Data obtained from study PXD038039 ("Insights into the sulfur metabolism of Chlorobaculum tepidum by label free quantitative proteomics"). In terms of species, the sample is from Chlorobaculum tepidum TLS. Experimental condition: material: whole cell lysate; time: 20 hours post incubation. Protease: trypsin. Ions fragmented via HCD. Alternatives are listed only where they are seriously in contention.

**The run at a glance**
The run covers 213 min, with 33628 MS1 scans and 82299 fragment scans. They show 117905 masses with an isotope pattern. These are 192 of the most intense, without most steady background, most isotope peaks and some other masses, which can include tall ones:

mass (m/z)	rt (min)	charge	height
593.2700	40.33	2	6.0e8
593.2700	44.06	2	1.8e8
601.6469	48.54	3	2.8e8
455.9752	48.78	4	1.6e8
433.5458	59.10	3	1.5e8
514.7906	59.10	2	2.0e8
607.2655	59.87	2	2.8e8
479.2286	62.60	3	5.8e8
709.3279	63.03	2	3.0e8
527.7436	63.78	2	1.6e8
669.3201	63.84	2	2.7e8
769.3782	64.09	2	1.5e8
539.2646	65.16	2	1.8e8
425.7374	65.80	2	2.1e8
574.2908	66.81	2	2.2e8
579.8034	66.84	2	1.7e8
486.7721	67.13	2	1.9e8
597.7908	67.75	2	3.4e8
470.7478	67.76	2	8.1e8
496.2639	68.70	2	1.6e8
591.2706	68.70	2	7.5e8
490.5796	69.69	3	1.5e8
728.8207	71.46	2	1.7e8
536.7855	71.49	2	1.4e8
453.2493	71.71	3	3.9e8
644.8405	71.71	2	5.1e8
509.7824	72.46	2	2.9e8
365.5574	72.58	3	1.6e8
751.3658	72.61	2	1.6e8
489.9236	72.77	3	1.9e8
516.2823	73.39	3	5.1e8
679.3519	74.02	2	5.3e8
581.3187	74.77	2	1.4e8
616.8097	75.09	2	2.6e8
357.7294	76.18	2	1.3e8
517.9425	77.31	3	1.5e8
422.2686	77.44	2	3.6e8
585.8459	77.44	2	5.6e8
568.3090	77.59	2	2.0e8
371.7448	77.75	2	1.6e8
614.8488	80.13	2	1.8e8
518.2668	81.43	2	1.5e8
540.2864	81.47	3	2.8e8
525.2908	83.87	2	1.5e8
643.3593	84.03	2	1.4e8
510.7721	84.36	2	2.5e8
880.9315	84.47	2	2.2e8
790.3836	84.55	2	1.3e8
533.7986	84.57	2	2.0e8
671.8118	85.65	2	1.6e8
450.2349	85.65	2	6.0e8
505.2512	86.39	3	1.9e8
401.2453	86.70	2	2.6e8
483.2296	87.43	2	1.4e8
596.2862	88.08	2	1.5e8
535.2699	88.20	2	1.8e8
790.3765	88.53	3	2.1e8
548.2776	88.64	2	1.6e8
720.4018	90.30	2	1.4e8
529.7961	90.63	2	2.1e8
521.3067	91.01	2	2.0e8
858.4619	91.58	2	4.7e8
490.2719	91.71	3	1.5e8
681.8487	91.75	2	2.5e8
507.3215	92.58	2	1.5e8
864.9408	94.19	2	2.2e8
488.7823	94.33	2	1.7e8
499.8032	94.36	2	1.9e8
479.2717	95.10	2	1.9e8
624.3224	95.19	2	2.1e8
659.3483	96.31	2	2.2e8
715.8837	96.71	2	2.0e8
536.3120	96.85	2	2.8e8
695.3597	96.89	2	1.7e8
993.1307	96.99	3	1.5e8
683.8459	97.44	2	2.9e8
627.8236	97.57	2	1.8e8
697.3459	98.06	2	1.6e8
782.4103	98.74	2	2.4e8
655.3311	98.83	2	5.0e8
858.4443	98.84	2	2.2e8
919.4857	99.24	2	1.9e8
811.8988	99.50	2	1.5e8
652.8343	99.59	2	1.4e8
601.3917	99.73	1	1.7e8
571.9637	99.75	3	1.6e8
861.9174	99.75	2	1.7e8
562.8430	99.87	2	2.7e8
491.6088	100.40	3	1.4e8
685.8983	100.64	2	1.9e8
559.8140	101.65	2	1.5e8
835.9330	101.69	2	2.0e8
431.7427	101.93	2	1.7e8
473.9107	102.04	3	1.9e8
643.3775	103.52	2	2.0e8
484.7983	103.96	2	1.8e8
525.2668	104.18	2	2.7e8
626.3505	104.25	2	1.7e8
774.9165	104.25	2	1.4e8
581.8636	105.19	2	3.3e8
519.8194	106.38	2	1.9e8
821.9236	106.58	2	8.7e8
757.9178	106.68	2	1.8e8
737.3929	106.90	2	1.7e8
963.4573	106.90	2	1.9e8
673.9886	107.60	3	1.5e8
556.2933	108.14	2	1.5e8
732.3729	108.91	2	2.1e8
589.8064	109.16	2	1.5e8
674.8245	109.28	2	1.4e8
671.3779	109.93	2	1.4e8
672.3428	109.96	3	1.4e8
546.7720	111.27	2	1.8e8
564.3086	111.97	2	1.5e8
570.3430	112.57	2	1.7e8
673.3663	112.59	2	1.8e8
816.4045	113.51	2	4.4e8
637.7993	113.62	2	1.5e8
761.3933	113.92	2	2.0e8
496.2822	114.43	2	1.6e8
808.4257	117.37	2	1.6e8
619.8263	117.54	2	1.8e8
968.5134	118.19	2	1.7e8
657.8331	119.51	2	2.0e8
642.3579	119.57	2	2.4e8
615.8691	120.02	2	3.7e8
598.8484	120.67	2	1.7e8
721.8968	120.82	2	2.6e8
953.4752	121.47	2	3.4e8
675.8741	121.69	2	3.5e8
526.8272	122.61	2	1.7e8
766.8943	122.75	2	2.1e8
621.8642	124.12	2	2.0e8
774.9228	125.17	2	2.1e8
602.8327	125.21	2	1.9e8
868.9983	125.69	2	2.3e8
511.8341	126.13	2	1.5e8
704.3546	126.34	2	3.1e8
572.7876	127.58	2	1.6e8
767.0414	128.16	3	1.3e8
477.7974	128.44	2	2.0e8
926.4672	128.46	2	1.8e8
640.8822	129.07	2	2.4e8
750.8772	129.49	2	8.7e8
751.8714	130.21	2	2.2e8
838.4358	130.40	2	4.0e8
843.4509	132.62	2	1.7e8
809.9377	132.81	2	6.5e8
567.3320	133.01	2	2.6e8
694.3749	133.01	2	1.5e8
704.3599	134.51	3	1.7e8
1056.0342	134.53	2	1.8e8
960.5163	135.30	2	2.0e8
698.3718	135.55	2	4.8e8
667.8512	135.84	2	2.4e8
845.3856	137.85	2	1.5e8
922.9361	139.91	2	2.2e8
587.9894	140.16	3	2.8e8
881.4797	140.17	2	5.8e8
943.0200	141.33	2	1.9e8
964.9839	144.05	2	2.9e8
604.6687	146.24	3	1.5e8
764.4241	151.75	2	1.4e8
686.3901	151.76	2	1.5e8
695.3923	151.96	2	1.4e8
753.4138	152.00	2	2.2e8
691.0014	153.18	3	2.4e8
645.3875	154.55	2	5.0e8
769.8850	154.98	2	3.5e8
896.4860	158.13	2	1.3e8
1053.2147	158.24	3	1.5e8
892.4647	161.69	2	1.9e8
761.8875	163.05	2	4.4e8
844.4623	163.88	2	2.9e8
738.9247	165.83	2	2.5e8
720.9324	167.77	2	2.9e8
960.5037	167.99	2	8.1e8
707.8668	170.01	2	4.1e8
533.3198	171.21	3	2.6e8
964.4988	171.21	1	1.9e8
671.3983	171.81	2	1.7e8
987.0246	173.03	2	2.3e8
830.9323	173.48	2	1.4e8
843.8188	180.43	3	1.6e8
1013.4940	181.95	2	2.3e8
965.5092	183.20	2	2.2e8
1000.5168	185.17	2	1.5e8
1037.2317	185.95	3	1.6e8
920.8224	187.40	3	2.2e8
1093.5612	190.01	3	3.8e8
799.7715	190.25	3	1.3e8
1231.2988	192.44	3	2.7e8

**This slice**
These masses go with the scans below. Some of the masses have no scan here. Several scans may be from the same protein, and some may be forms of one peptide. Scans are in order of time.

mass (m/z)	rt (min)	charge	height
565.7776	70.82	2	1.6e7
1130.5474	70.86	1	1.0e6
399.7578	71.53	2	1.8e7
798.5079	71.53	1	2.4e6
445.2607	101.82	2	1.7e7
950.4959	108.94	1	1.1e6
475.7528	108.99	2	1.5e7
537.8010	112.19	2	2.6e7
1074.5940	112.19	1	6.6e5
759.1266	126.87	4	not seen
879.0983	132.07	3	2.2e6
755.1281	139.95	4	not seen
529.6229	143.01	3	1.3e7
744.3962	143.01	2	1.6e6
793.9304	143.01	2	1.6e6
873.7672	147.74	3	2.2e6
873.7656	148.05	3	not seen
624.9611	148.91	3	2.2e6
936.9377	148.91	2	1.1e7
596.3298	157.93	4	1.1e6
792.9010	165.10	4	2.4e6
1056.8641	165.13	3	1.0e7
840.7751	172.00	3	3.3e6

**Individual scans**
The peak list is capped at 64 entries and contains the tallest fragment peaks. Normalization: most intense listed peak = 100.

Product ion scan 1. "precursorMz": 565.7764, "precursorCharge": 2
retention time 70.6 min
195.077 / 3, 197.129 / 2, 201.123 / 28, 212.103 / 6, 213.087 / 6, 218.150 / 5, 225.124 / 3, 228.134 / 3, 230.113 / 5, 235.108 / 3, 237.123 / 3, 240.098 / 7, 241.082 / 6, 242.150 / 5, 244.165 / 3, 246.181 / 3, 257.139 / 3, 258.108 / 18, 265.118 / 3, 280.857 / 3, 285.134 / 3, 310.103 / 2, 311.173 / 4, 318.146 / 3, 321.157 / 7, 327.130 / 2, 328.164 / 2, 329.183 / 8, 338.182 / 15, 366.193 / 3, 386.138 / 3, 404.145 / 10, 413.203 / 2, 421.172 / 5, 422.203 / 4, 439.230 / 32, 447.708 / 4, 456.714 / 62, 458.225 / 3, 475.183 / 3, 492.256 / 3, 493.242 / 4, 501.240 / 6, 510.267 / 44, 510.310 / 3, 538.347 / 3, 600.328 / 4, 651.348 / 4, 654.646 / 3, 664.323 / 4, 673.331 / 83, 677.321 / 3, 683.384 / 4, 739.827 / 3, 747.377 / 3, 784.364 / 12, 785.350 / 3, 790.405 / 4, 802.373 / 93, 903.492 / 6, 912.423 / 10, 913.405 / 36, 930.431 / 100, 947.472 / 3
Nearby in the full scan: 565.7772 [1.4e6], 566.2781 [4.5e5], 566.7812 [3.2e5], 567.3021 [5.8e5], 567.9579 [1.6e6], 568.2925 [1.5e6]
Peak identities:
338.182,y2
439.230,y3
510.267,y4
673.331,y5
802.373,y6
930.431,y7
201.123,b2
329.183,b3
458.225,b4
321.157,y2-NH3
422.203,y3-NH3
492.256,y4-H2O
493.242,y4-NH3
328.164,y5-H2O++
784.364,y6-H2O
785.350,y6-NH3
912.423,y7-H2O
913.405,y7-NH3
456.714,y7-H2O++
311.173,b3-H2O
230.113,internal QE-CO
235.108,internal YA
237.123,internal TY-CO
240.098,internal QE-H2O
242.150,internal LQ
258.108,internal QE
265.118,internal TY
421.172,internal QEY
Sequence: SLQEYATYR (confidence 0.99)

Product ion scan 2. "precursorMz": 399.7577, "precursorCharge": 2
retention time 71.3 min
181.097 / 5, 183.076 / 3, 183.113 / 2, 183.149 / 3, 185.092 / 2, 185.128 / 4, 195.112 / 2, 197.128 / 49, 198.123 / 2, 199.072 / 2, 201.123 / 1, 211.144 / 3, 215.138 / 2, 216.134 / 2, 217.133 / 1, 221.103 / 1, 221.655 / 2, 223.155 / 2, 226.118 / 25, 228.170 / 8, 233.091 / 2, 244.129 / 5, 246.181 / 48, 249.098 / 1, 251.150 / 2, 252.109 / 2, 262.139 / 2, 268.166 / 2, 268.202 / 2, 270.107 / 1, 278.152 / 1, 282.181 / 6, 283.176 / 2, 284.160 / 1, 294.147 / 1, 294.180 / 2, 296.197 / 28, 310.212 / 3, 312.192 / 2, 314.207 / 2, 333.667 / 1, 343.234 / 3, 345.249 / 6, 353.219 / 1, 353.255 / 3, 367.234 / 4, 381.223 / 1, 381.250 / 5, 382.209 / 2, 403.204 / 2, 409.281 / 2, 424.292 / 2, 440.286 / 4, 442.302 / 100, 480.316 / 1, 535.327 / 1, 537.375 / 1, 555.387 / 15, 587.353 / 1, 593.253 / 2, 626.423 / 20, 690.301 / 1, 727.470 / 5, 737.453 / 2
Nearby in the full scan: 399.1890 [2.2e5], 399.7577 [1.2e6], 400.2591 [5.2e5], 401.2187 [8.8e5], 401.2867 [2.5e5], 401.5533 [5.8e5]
Peak identities:
246.181,y2
345.249,y3
442.302,y4
221.655,y4++
555.387,y5
626.423,y6
727.470,y7
244.129,b3
228.170,y2-H2O
424.292,y4-H2O
226.118,b3-H2O
535.327,b6-H2O
216.134,a3
183.149,internal IP-CO
185.128,internal AI
197.128,internal PV
211.144,internal IP
282.181,internal AIP
296.197,internal PVV
310.212,internal IPV
381.250,internal AIPV
409.281,internal IPVV
Sequence: ATAIPVVK (confidence 0.99)

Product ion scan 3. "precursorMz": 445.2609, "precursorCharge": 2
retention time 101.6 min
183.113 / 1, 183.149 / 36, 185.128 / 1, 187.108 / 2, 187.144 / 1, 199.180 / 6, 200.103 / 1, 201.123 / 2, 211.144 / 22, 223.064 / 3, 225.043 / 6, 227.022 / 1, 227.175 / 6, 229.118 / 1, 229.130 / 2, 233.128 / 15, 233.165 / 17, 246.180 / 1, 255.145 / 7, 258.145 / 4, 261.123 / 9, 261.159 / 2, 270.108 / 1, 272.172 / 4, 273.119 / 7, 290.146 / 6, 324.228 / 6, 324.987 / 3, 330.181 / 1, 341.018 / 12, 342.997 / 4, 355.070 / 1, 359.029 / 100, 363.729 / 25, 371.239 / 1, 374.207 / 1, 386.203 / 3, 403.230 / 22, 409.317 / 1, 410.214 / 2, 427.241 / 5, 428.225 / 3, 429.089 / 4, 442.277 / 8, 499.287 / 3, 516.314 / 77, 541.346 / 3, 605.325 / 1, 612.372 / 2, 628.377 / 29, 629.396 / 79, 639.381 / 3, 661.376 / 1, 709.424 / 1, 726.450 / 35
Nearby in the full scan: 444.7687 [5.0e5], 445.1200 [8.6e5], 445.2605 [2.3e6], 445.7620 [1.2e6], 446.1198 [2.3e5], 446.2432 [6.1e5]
Peak identities:
290.146,y2
403.230,y3
516.314,y4
629.396,y5
726.450,y6
363.729,y6++
261.123,b2
374.207,b3
273.119,y2-NH3
386.203,y3-NH3
499.287,y4-NH3
612.372,y5-NH3
709.424,y6-NH3
233.128,a2
183.149,internal PL-CO
199.180,internal LL-CO
201.123,internal ID-CO
211.144,internal PL
227.175,internal LL
229.118,internal ID
324.228,internal PLL
Sequence: YPLLIDR (confidence 0.99)
Probably co-isolated: FISVAVPR (2+), giving b2 261.159, y2 272.172, y3 371.239, y4 442.277, y5 541.346, y6 628.377

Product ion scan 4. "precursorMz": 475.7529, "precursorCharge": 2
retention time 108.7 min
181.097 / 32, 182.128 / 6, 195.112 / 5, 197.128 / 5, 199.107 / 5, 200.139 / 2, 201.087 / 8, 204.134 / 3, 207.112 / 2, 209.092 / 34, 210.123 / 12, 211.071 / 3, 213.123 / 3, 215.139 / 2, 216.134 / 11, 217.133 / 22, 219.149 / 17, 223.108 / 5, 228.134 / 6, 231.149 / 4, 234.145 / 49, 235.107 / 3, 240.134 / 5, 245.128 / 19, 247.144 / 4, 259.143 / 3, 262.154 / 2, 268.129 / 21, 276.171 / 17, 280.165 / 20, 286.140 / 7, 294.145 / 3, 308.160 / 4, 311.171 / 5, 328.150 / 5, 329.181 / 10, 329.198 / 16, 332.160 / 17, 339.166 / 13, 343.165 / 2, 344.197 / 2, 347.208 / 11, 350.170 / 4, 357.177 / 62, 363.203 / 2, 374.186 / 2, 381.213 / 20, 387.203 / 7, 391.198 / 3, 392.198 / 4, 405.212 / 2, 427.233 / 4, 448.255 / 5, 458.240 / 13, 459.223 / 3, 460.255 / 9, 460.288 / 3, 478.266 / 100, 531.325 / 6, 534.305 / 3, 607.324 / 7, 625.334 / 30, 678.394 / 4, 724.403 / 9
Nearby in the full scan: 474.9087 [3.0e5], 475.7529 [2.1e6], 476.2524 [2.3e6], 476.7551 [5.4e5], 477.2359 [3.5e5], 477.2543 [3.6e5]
Peak identities:
234.145,y2
381.213,y3
478.266,y4
625.334,y5
724.403,y6
216.134,y2-H2O
363.203,y3-H2O
460.255,y4-H2O
607.324,y5-H2O
209.092,b2-H2O
308.160,b3-H2O
199.107,a2
332.160,internal PFS
344.197,internal PVF
392.198,internal FPF
Sequence: EPVFPFSK (confidence 0.99)

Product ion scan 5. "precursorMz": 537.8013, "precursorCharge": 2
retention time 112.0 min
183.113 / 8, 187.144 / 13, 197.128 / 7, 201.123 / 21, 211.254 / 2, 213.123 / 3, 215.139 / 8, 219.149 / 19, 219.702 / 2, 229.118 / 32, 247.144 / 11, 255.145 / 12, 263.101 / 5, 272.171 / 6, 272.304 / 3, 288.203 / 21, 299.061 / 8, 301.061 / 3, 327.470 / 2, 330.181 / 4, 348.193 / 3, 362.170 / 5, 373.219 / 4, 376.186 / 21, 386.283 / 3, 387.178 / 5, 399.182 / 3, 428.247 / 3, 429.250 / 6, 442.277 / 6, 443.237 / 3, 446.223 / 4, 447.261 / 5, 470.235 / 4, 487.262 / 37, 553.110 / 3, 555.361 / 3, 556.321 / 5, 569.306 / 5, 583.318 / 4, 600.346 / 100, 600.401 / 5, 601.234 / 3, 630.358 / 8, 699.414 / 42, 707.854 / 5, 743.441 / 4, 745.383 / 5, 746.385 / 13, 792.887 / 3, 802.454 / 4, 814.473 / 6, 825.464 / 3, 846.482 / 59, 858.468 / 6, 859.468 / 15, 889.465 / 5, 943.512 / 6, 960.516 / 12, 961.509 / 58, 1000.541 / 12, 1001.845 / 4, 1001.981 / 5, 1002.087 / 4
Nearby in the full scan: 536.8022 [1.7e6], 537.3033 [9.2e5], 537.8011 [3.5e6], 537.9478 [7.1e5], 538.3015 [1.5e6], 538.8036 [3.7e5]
Peak identities:
272.171,y2
373.219,y3
487.262,y4
600.346,y5
699.414,y6
846.482,y7
961.509,y8
229.118,b2
376.186,b3
255.145,y2-NH3
470.235,y4-NH3
583.318,y5-NH3
201.123,a2
348.193,a3
219.149,internal FV-CO
247.144,internal FV
263.101,internal DF
362.170,internal DFV
428.247,internal VINT
Sequence: IDFVINTPR (confidence 0.99)

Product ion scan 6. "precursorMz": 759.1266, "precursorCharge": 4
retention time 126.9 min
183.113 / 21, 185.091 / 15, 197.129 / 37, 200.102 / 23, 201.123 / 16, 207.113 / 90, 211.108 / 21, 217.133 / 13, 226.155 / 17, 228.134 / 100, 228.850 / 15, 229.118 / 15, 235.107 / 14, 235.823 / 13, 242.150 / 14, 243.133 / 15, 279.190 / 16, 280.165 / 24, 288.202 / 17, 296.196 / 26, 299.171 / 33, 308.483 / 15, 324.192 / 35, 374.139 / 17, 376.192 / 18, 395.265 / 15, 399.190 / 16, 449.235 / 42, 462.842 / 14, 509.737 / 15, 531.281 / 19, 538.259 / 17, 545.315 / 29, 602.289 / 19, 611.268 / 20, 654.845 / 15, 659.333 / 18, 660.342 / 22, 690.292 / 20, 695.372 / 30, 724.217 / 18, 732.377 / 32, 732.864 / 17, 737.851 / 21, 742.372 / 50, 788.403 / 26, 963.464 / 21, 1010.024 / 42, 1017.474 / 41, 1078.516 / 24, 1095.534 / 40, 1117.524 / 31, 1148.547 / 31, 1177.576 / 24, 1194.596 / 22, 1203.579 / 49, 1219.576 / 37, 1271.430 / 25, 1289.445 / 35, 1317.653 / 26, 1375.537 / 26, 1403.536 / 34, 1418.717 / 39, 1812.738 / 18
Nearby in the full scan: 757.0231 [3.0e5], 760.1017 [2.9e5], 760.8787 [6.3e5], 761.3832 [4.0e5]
Peak identities:
545.315,y4
660.342,y5
788.403,y6
1017.474,y8
1203.579,y10
602.289,y10++
732.377,y12++
235.107,b2
207.113,a2
Sequence: AYQAANM[Oxidation]HLPLSGTVFISVNDQDKNQR (confidence 0.90)

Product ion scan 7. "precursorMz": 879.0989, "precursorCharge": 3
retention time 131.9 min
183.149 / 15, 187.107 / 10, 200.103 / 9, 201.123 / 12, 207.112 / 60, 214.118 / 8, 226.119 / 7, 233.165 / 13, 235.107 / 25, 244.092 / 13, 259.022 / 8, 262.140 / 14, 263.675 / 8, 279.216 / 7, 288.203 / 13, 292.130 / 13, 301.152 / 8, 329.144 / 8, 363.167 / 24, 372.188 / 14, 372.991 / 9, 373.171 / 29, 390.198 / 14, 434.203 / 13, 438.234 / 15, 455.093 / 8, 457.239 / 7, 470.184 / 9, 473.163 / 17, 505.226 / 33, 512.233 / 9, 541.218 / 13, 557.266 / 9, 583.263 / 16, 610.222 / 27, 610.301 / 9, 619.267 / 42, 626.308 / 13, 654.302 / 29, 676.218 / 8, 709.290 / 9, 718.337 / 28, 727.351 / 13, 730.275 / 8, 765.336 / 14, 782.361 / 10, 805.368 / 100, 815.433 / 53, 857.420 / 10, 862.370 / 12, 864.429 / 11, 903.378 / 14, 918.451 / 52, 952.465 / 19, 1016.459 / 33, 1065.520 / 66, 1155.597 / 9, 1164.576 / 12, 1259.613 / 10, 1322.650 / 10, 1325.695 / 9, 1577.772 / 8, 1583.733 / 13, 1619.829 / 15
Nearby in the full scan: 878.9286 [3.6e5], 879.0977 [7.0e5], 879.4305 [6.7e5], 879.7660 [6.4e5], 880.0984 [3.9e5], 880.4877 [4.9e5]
Against scan 6, this peptide measures about 398.20 Da lighter. Recurring here: that scan's b2. Shifted by that mass: scan 6's y5 to 262.140 (y2 here), y6 to 390.198 (y3 here), y8 to 619.267 (y5 here), y10 to 805.368 (y7 here).
Peak identities:
262.140,y2
390.198,y3
505.226,y4
619.267,y5
718.337,y6
805.368,y7
918.451,y8
1065.520,y9
1322.650,y12
1619.829,y15
235.107,b2
363.167,b3
434.203,b4
903.378,b8
1016.459,b9
557.266,b10++
372.188,y3-H2O
373.171,y3-NH3
952.465,b9-CH4SO
727.351,b14-H2O++
207.112,a2
187.107,internal SV
200.103,internal QA
201.123,internal LS
214.118,internal VN
244.092,internal DQ
292.130,internal YQ
301.152,internal SVN
329.144,internal VND
470.184,internal ANM[Oxidation]H
473.163,internal NDQD
Sequence: AYQAANM[Oxidation]HLPLSGTVFISVNDQDK (confidence 0.99)

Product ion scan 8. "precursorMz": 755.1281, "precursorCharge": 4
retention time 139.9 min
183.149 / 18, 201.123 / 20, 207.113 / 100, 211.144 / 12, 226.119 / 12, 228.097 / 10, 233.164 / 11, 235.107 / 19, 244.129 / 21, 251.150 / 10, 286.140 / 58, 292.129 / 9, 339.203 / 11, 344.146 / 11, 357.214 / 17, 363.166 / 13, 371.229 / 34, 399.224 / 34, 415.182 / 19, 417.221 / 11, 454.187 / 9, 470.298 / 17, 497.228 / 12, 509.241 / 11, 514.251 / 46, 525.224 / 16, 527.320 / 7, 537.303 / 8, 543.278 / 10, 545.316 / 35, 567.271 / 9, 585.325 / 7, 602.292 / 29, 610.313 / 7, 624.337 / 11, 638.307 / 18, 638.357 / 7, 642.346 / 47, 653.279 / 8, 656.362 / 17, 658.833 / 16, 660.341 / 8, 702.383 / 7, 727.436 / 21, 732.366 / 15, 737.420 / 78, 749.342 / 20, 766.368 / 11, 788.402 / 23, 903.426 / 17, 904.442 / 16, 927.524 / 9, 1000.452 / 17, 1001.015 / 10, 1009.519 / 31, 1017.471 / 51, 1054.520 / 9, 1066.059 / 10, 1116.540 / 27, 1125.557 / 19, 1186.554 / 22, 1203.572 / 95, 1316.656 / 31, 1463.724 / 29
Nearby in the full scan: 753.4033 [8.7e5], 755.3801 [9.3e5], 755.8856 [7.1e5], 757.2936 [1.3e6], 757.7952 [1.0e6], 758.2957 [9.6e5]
Compared with scan 6, this peptide measures about 15.99 Da lighter. Shared peaks include scan 6's b2, y4, y5, y6, y8, y10, y10++ and y12++.
Peak identities:
417.221,y3
545.316,y4
660.341,y5
788.402,y6
903.426,y7
1017.471,y8
509.241,y8++
1116.540,y9
1203.572,y10
602.292,y10++
1316.656,y11
658.833,y11++
1463.724,y12
732.366,y12++
904.442,y16++
1009.519,y18++
1066.059,y19++
235.107,b2
363.166,b3
1001.015,b19++
1186.554,y10-NH3
207.113,a2
183.149,internal LP-CO
201.123,internal LS
211.144,internal LP
244.129,internal DK
251.150,internal HL
292.129,internal YQ
454.187,internal ANMH
Sequence: AYQAANMHLPLSGTVFISVNDQDKNQR (confidence 0.99)

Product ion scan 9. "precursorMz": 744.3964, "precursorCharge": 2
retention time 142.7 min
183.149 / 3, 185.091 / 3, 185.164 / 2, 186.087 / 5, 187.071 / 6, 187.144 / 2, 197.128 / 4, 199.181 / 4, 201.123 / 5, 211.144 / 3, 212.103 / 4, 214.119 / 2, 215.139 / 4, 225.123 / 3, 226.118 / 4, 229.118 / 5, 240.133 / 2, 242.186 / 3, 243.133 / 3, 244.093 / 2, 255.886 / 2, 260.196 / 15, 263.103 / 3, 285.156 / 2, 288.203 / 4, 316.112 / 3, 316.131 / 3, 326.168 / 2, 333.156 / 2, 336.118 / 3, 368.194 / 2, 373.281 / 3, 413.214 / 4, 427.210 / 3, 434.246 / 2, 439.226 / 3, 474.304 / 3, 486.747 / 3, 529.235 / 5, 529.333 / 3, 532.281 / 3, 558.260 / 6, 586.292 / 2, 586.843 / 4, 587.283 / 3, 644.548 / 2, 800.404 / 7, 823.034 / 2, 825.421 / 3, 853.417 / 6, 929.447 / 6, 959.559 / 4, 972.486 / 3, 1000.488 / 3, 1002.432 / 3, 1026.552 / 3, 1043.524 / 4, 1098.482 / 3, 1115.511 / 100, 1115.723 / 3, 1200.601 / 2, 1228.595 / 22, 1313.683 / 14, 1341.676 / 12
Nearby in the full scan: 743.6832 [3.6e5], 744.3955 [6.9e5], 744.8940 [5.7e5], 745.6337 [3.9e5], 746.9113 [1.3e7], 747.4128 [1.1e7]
Peak identities:
260.196,y2
373.281,y3
959.559,y8
586.843,y10++
187.071,b2
316.112,b3
529.235,b5
853.417,b8
427.210,b8++
1000.488,b9
1115.511,b10
558.260,b10++
1228.595,b11
1341.676,b12
242.186,y2-H2O
1098.482,b10-NH3
825.421,a8
972.486,a9
1200.601,a11
1313.683,a12
201.123,internal DI-CO
212.103,internal PN
229.118,internal DI
263.103,internal FD
587.283,internal PNIFD
Sequence: GEEGRPNIFDIIK (confidence 0.99)

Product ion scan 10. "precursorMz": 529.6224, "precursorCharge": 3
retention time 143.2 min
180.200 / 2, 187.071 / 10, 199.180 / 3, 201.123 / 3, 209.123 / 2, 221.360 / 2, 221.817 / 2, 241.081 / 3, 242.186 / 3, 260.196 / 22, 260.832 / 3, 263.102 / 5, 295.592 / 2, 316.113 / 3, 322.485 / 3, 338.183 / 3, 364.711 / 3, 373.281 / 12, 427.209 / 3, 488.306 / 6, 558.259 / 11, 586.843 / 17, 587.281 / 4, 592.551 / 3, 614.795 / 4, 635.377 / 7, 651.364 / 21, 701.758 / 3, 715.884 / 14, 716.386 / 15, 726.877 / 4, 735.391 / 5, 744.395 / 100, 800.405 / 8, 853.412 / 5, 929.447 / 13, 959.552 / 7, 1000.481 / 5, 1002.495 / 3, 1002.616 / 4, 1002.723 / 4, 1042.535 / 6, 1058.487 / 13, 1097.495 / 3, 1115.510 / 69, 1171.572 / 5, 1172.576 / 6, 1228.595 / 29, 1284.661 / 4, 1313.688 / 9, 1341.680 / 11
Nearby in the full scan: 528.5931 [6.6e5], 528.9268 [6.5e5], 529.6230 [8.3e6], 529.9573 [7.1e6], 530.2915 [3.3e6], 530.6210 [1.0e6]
Against scan 9, this peptide measures about 99.07 Da heavier. The two peak together, so the shorter may have broken off the longer in the ion source. Recurring here: that scan's y2, y3, y8 and y10++.
Peak identities:
260.196,y2
373.281,y3
488.306,y4
635.377,y5
959.552,y8
586.843,y10++
651.364,y11++
715.884,y12++
744.395,y13++
242.186,y2-H2O
735.391,y13-H2O++
187.071,internal GE
263.102,internal FD
316.113,internal GEE
587.281,internal PNIFD
716.386,y12++ M+1
Sequence: VGEEGRPNIFDIIK (confidence 0.99)

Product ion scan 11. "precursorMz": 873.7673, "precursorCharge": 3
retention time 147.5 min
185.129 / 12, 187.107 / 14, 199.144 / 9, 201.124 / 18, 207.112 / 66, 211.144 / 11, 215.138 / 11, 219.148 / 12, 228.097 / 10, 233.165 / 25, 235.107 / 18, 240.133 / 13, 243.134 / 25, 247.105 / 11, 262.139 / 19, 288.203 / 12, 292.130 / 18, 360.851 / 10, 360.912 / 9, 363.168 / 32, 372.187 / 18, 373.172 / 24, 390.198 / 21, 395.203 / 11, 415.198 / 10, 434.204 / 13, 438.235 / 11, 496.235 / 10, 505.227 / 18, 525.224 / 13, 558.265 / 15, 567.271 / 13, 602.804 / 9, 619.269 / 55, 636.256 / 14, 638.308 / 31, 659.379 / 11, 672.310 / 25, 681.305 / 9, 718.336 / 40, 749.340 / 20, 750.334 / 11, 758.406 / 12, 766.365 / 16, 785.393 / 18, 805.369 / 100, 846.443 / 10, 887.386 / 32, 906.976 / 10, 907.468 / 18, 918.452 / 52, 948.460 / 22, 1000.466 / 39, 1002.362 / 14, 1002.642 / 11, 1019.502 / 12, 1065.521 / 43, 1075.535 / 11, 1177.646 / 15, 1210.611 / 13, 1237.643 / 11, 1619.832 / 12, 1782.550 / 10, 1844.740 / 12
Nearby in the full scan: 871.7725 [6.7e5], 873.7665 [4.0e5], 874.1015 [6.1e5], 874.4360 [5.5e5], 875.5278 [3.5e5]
Compared with scan 7, the neutral mass is about 15.99 Da lighter. The peaks in common include that scan's y3, y4, y5, y6, y7, y8, y9 and y15. Shifted by that mass: that scan's b8 to 887.386, b9 to 1000.466.
Peak identities:
262.139,y2
390.198,y3
505.227,y4
619.269,y5
718.336,y6
805.369,y7
918.452,y8
1065.521,y9
1619.832,y15
235.107,b2
363.168,b3
434.204,b4
887.386,b8
1000.466,b9
1210.611,b11
372.187,y3-H2O
373.172,y3-NH3
207.112,a2
187.107,internal SV
201.124,internal LS
211.144,internal LP
292.130,internal YQ
496.235,internal NMHL
Sequence: AYQAANMHLPLSGTVFISVNDQDK (confidence 0.99)

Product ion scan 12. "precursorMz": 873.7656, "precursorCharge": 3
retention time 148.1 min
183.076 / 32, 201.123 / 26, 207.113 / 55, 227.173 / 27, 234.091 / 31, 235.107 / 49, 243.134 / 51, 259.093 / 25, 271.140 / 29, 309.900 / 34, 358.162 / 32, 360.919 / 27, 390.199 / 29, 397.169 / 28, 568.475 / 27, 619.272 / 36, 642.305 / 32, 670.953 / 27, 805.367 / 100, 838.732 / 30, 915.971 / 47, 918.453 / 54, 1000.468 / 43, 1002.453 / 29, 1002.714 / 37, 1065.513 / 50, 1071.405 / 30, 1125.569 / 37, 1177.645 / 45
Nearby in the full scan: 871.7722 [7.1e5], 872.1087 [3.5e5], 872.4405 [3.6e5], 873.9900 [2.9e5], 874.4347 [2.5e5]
The same precursor as scan 11. Recurring here: scan 11's b2, b9, y3, y7, y8 and y9.
Peak identities:
390.199,y3
805.367,y7
918.453,y8
1065.513,y9
235.107,b2
1000.468,b9
207.113,a2
271.140,internal QAA
Sequence: AYQAANMHLPLSGTVFISVNDQDK (confidence 0.90)

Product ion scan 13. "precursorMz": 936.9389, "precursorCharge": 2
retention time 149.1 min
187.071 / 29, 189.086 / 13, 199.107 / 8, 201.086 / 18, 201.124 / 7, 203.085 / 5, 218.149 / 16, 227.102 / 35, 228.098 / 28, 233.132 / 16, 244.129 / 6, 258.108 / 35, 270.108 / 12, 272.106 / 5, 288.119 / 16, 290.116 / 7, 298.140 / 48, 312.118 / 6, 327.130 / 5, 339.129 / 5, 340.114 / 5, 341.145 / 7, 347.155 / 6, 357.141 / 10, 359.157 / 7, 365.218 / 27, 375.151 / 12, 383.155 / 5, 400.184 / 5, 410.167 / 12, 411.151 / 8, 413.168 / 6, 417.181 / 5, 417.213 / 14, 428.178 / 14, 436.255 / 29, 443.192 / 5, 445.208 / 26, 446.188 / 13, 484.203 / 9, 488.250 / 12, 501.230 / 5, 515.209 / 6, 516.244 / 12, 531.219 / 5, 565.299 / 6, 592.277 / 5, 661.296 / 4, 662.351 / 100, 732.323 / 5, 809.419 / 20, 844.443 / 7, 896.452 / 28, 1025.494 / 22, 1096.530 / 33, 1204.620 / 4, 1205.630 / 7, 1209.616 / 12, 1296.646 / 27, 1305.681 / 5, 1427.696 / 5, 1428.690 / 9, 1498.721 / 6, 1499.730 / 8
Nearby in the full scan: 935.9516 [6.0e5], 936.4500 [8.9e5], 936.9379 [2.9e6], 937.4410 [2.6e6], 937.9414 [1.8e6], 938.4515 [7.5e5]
Peak identities:
218.149,y2
365.218,y3
436.255,y4
565.299,y5
662.351,y6
809.419,y7
896.452,y8
1025.494,y9
1096.530,y10
1209.616,y11
1296.646,y12
1427.696,y13
1498.721,y14
189.086,b2
375.151,b4
446.188,b5
201.124,y2-NH3
228.098,b3-H2O
357.141,b4-H2O
428.178,b5-H2O
347.155,a4
187.071,internal GE
199.107,internal PE-CO
201.086,internal EA
203.085,internal AM
227.102,internal PE
258.108,internal GEA
270.108,internal TGE-H2O
272.106,internal AMS-H2O
288.119,internal TGE
290.116,internal AMS
298.140,internal PEA
359.157,internal TGEA
445.208,internal FPEA
516.244,internal PEAFA
1428.690,y13 M+1
1499.730,y14 M+1
Sequence: STGEAMSLAESFPEAFAK (confidence 0.99)

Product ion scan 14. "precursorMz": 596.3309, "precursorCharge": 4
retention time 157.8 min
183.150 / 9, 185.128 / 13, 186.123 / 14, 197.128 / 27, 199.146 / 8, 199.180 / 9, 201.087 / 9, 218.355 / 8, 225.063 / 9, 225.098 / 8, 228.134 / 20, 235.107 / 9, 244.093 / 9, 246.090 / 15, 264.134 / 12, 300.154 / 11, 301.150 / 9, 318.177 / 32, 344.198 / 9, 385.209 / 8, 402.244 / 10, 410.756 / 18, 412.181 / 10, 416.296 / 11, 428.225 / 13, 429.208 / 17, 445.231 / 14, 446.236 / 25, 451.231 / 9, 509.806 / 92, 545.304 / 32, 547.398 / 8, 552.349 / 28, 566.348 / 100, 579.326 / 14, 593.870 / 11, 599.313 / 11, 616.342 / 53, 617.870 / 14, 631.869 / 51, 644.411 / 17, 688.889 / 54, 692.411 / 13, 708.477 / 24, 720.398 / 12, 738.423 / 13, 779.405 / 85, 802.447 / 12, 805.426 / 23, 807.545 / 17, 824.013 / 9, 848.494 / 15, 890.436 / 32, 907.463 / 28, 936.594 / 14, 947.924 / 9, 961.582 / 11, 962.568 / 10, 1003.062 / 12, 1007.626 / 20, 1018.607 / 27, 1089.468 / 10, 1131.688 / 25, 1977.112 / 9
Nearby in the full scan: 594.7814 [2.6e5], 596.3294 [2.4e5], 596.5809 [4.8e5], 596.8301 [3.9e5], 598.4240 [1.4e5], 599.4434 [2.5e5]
Peak identities:
318.177,y3
446.236,y4
545.304,y5
616.342,y6
779.405,y7
907.463,y8
579.326,b5
692.411,b6
848.494,b8
961.582,b9
1018.607,b10
509.806,b10++
1131.688,b11
566.348,b11++
631.869,b12++
688.889,b13++
738.423,b14++
802.447,b15++
186.123,y2-H2O
301.150,y3-NH3
428.225,y4-H2O
429.208,y4-NH3
599.313,y6-NH3
890.436,y8-NH3
185.128,internal LA
201.087,internal AE
228.134,internal VQ
235.107,internal YA
246.090,internal MN
451.231,internal LAEH
Sequence: KLAEHIGVIGLMNVQYAVQNGK (confidence 0.99)

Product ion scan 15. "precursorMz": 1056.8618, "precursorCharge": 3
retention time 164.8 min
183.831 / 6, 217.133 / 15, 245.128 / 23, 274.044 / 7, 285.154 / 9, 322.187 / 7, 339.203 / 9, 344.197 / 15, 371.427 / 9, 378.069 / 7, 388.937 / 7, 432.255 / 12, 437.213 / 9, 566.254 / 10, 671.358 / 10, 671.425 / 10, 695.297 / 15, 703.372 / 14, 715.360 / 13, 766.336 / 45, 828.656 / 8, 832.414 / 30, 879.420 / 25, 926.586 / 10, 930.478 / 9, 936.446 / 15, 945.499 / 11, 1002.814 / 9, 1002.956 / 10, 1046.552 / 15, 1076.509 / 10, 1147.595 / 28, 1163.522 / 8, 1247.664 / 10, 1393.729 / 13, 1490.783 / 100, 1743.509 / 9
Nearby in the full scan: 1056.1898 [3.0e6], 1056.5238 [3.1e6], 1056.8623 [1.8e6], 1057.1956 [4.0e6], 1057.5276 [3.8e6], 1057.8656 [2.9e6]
Peak identities:
432.255,y4
703.372,y7
832.414,y8
945.499,y9
1046.552,y10
1147.595,y11
1393.729,y13
1490.783,y14
322.187,b3
437.213,b4
566.254,b5
695.297,b6
766.336,b7
879.420,b8
936.446,b9
1076.509,b11-H2O
1163.522,b12-H2O
217.133,internal PF-CO
245.128,internal PF
344.197,internal VPF
Sequence: ALHDEEAIGSASVQNGVPFVTTIEAAEASVR (confidence 0.99)

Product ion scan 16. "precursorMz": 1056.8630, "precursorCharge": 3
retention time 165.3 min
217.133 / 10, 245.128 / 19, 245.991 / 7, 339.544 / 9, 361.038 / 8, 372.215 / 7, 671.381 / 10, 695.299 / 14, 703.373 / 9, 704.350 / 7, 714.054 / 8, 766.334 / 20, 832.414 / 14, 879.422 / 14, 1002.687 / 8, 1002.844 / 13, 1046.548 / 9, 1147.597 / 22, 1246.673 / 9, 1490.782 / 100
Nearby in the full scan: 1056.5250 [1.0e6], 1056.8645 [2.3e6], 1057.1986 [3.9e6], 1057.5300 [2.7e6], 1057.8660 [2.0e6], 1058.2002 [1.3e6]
The same precursor as scan 15. Recurring here: scan 15's b6, b7, b8, y7, y8, y10, y11 and y14.
Peak identities:
703.373,y7
832.414,y8
1046.548,y10
1147.597,y11
1246.673,y12
1490.782,y14
695.299,b6
766.334,b7
879.422,b8
217.133,internal PF-CO
245.128,internal PF
Sequence: ALHDEEAIGSASVQNGVPFVTTIEAAEASVR (confidence 0.90)

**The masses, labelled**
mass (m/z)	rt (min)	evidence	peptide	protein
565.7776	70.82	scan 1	SLQEYATYR	carB2
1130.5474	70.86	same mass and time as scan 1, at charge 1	SLQEYATYR	carB2
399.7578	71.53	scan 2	ATAIPVVK	carB2
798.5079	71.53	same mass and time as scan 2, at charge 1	ATAIPVVK	carB2
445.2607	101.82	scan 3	YPLLIDR	carB2
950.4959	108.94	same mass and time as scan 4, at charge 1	EPVFPFSK	carB2
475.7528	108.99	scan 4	EPVFPFSK	carB2
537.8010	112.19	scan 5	IDFVINTPR	carB2
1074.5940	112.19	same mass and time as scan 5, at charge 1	IDFVINTPR	carB2
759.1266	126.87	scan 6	AYQAANM[Oxidation]HLPLSGTVFISVNDQDKNQR	carB2
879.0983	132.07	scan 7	AYQAANM[Oxidation]HLPLSGTVFISVNDQDK	carB2
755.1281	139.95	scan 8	AYQAANMHLPLSGTVFISVNDQDKNQR	carB2
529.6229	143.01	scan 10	VGEEGRPNIFDIIK	carB2
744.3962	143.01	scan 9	GEEGRPNIFDIIK	carB2
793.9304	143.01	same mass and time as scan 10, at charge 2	VGEEGRPNIFDIIK	carB2
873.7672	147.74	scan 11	AYQAANMHLPLSGTVFISVNDQDK	carB2
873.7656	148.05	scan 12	AYQAANMHLPLSGTVFISVNDQDK	carB2
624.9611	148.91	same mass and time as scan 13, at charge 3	STGEAMSLAESFPEAFAK	carB2
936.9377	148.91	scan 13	STGEAMSLAESFPEAFAK	carB2
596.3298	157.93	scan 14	KLAEHIGVIGLMNVQYAVQNGK	carB2
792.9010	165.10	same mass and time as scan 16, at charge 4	ALHDEEAIGSASVQNGVPFVTTIEAAEASVR	carB2
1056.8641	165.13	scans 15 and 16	ALHDEEAIGSASVQNGVPFVTTIEAAEASVR	carB2
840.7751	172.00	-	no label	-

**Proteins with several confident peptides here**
- Scans 1, 2, 3, 4, 5, 6, 7, 8, 9, 10, 11, 12, 13, 14, 15 and 16: 12 peptides of Carbamoyl-phosphate synthase, large subunit (carB2, Q8KC34). These scans cover residues 282-288, 349-370, 390-397, 432-439, 453-497, 535-548, 552-560, 564-594 and 608-616 of its 618 residues.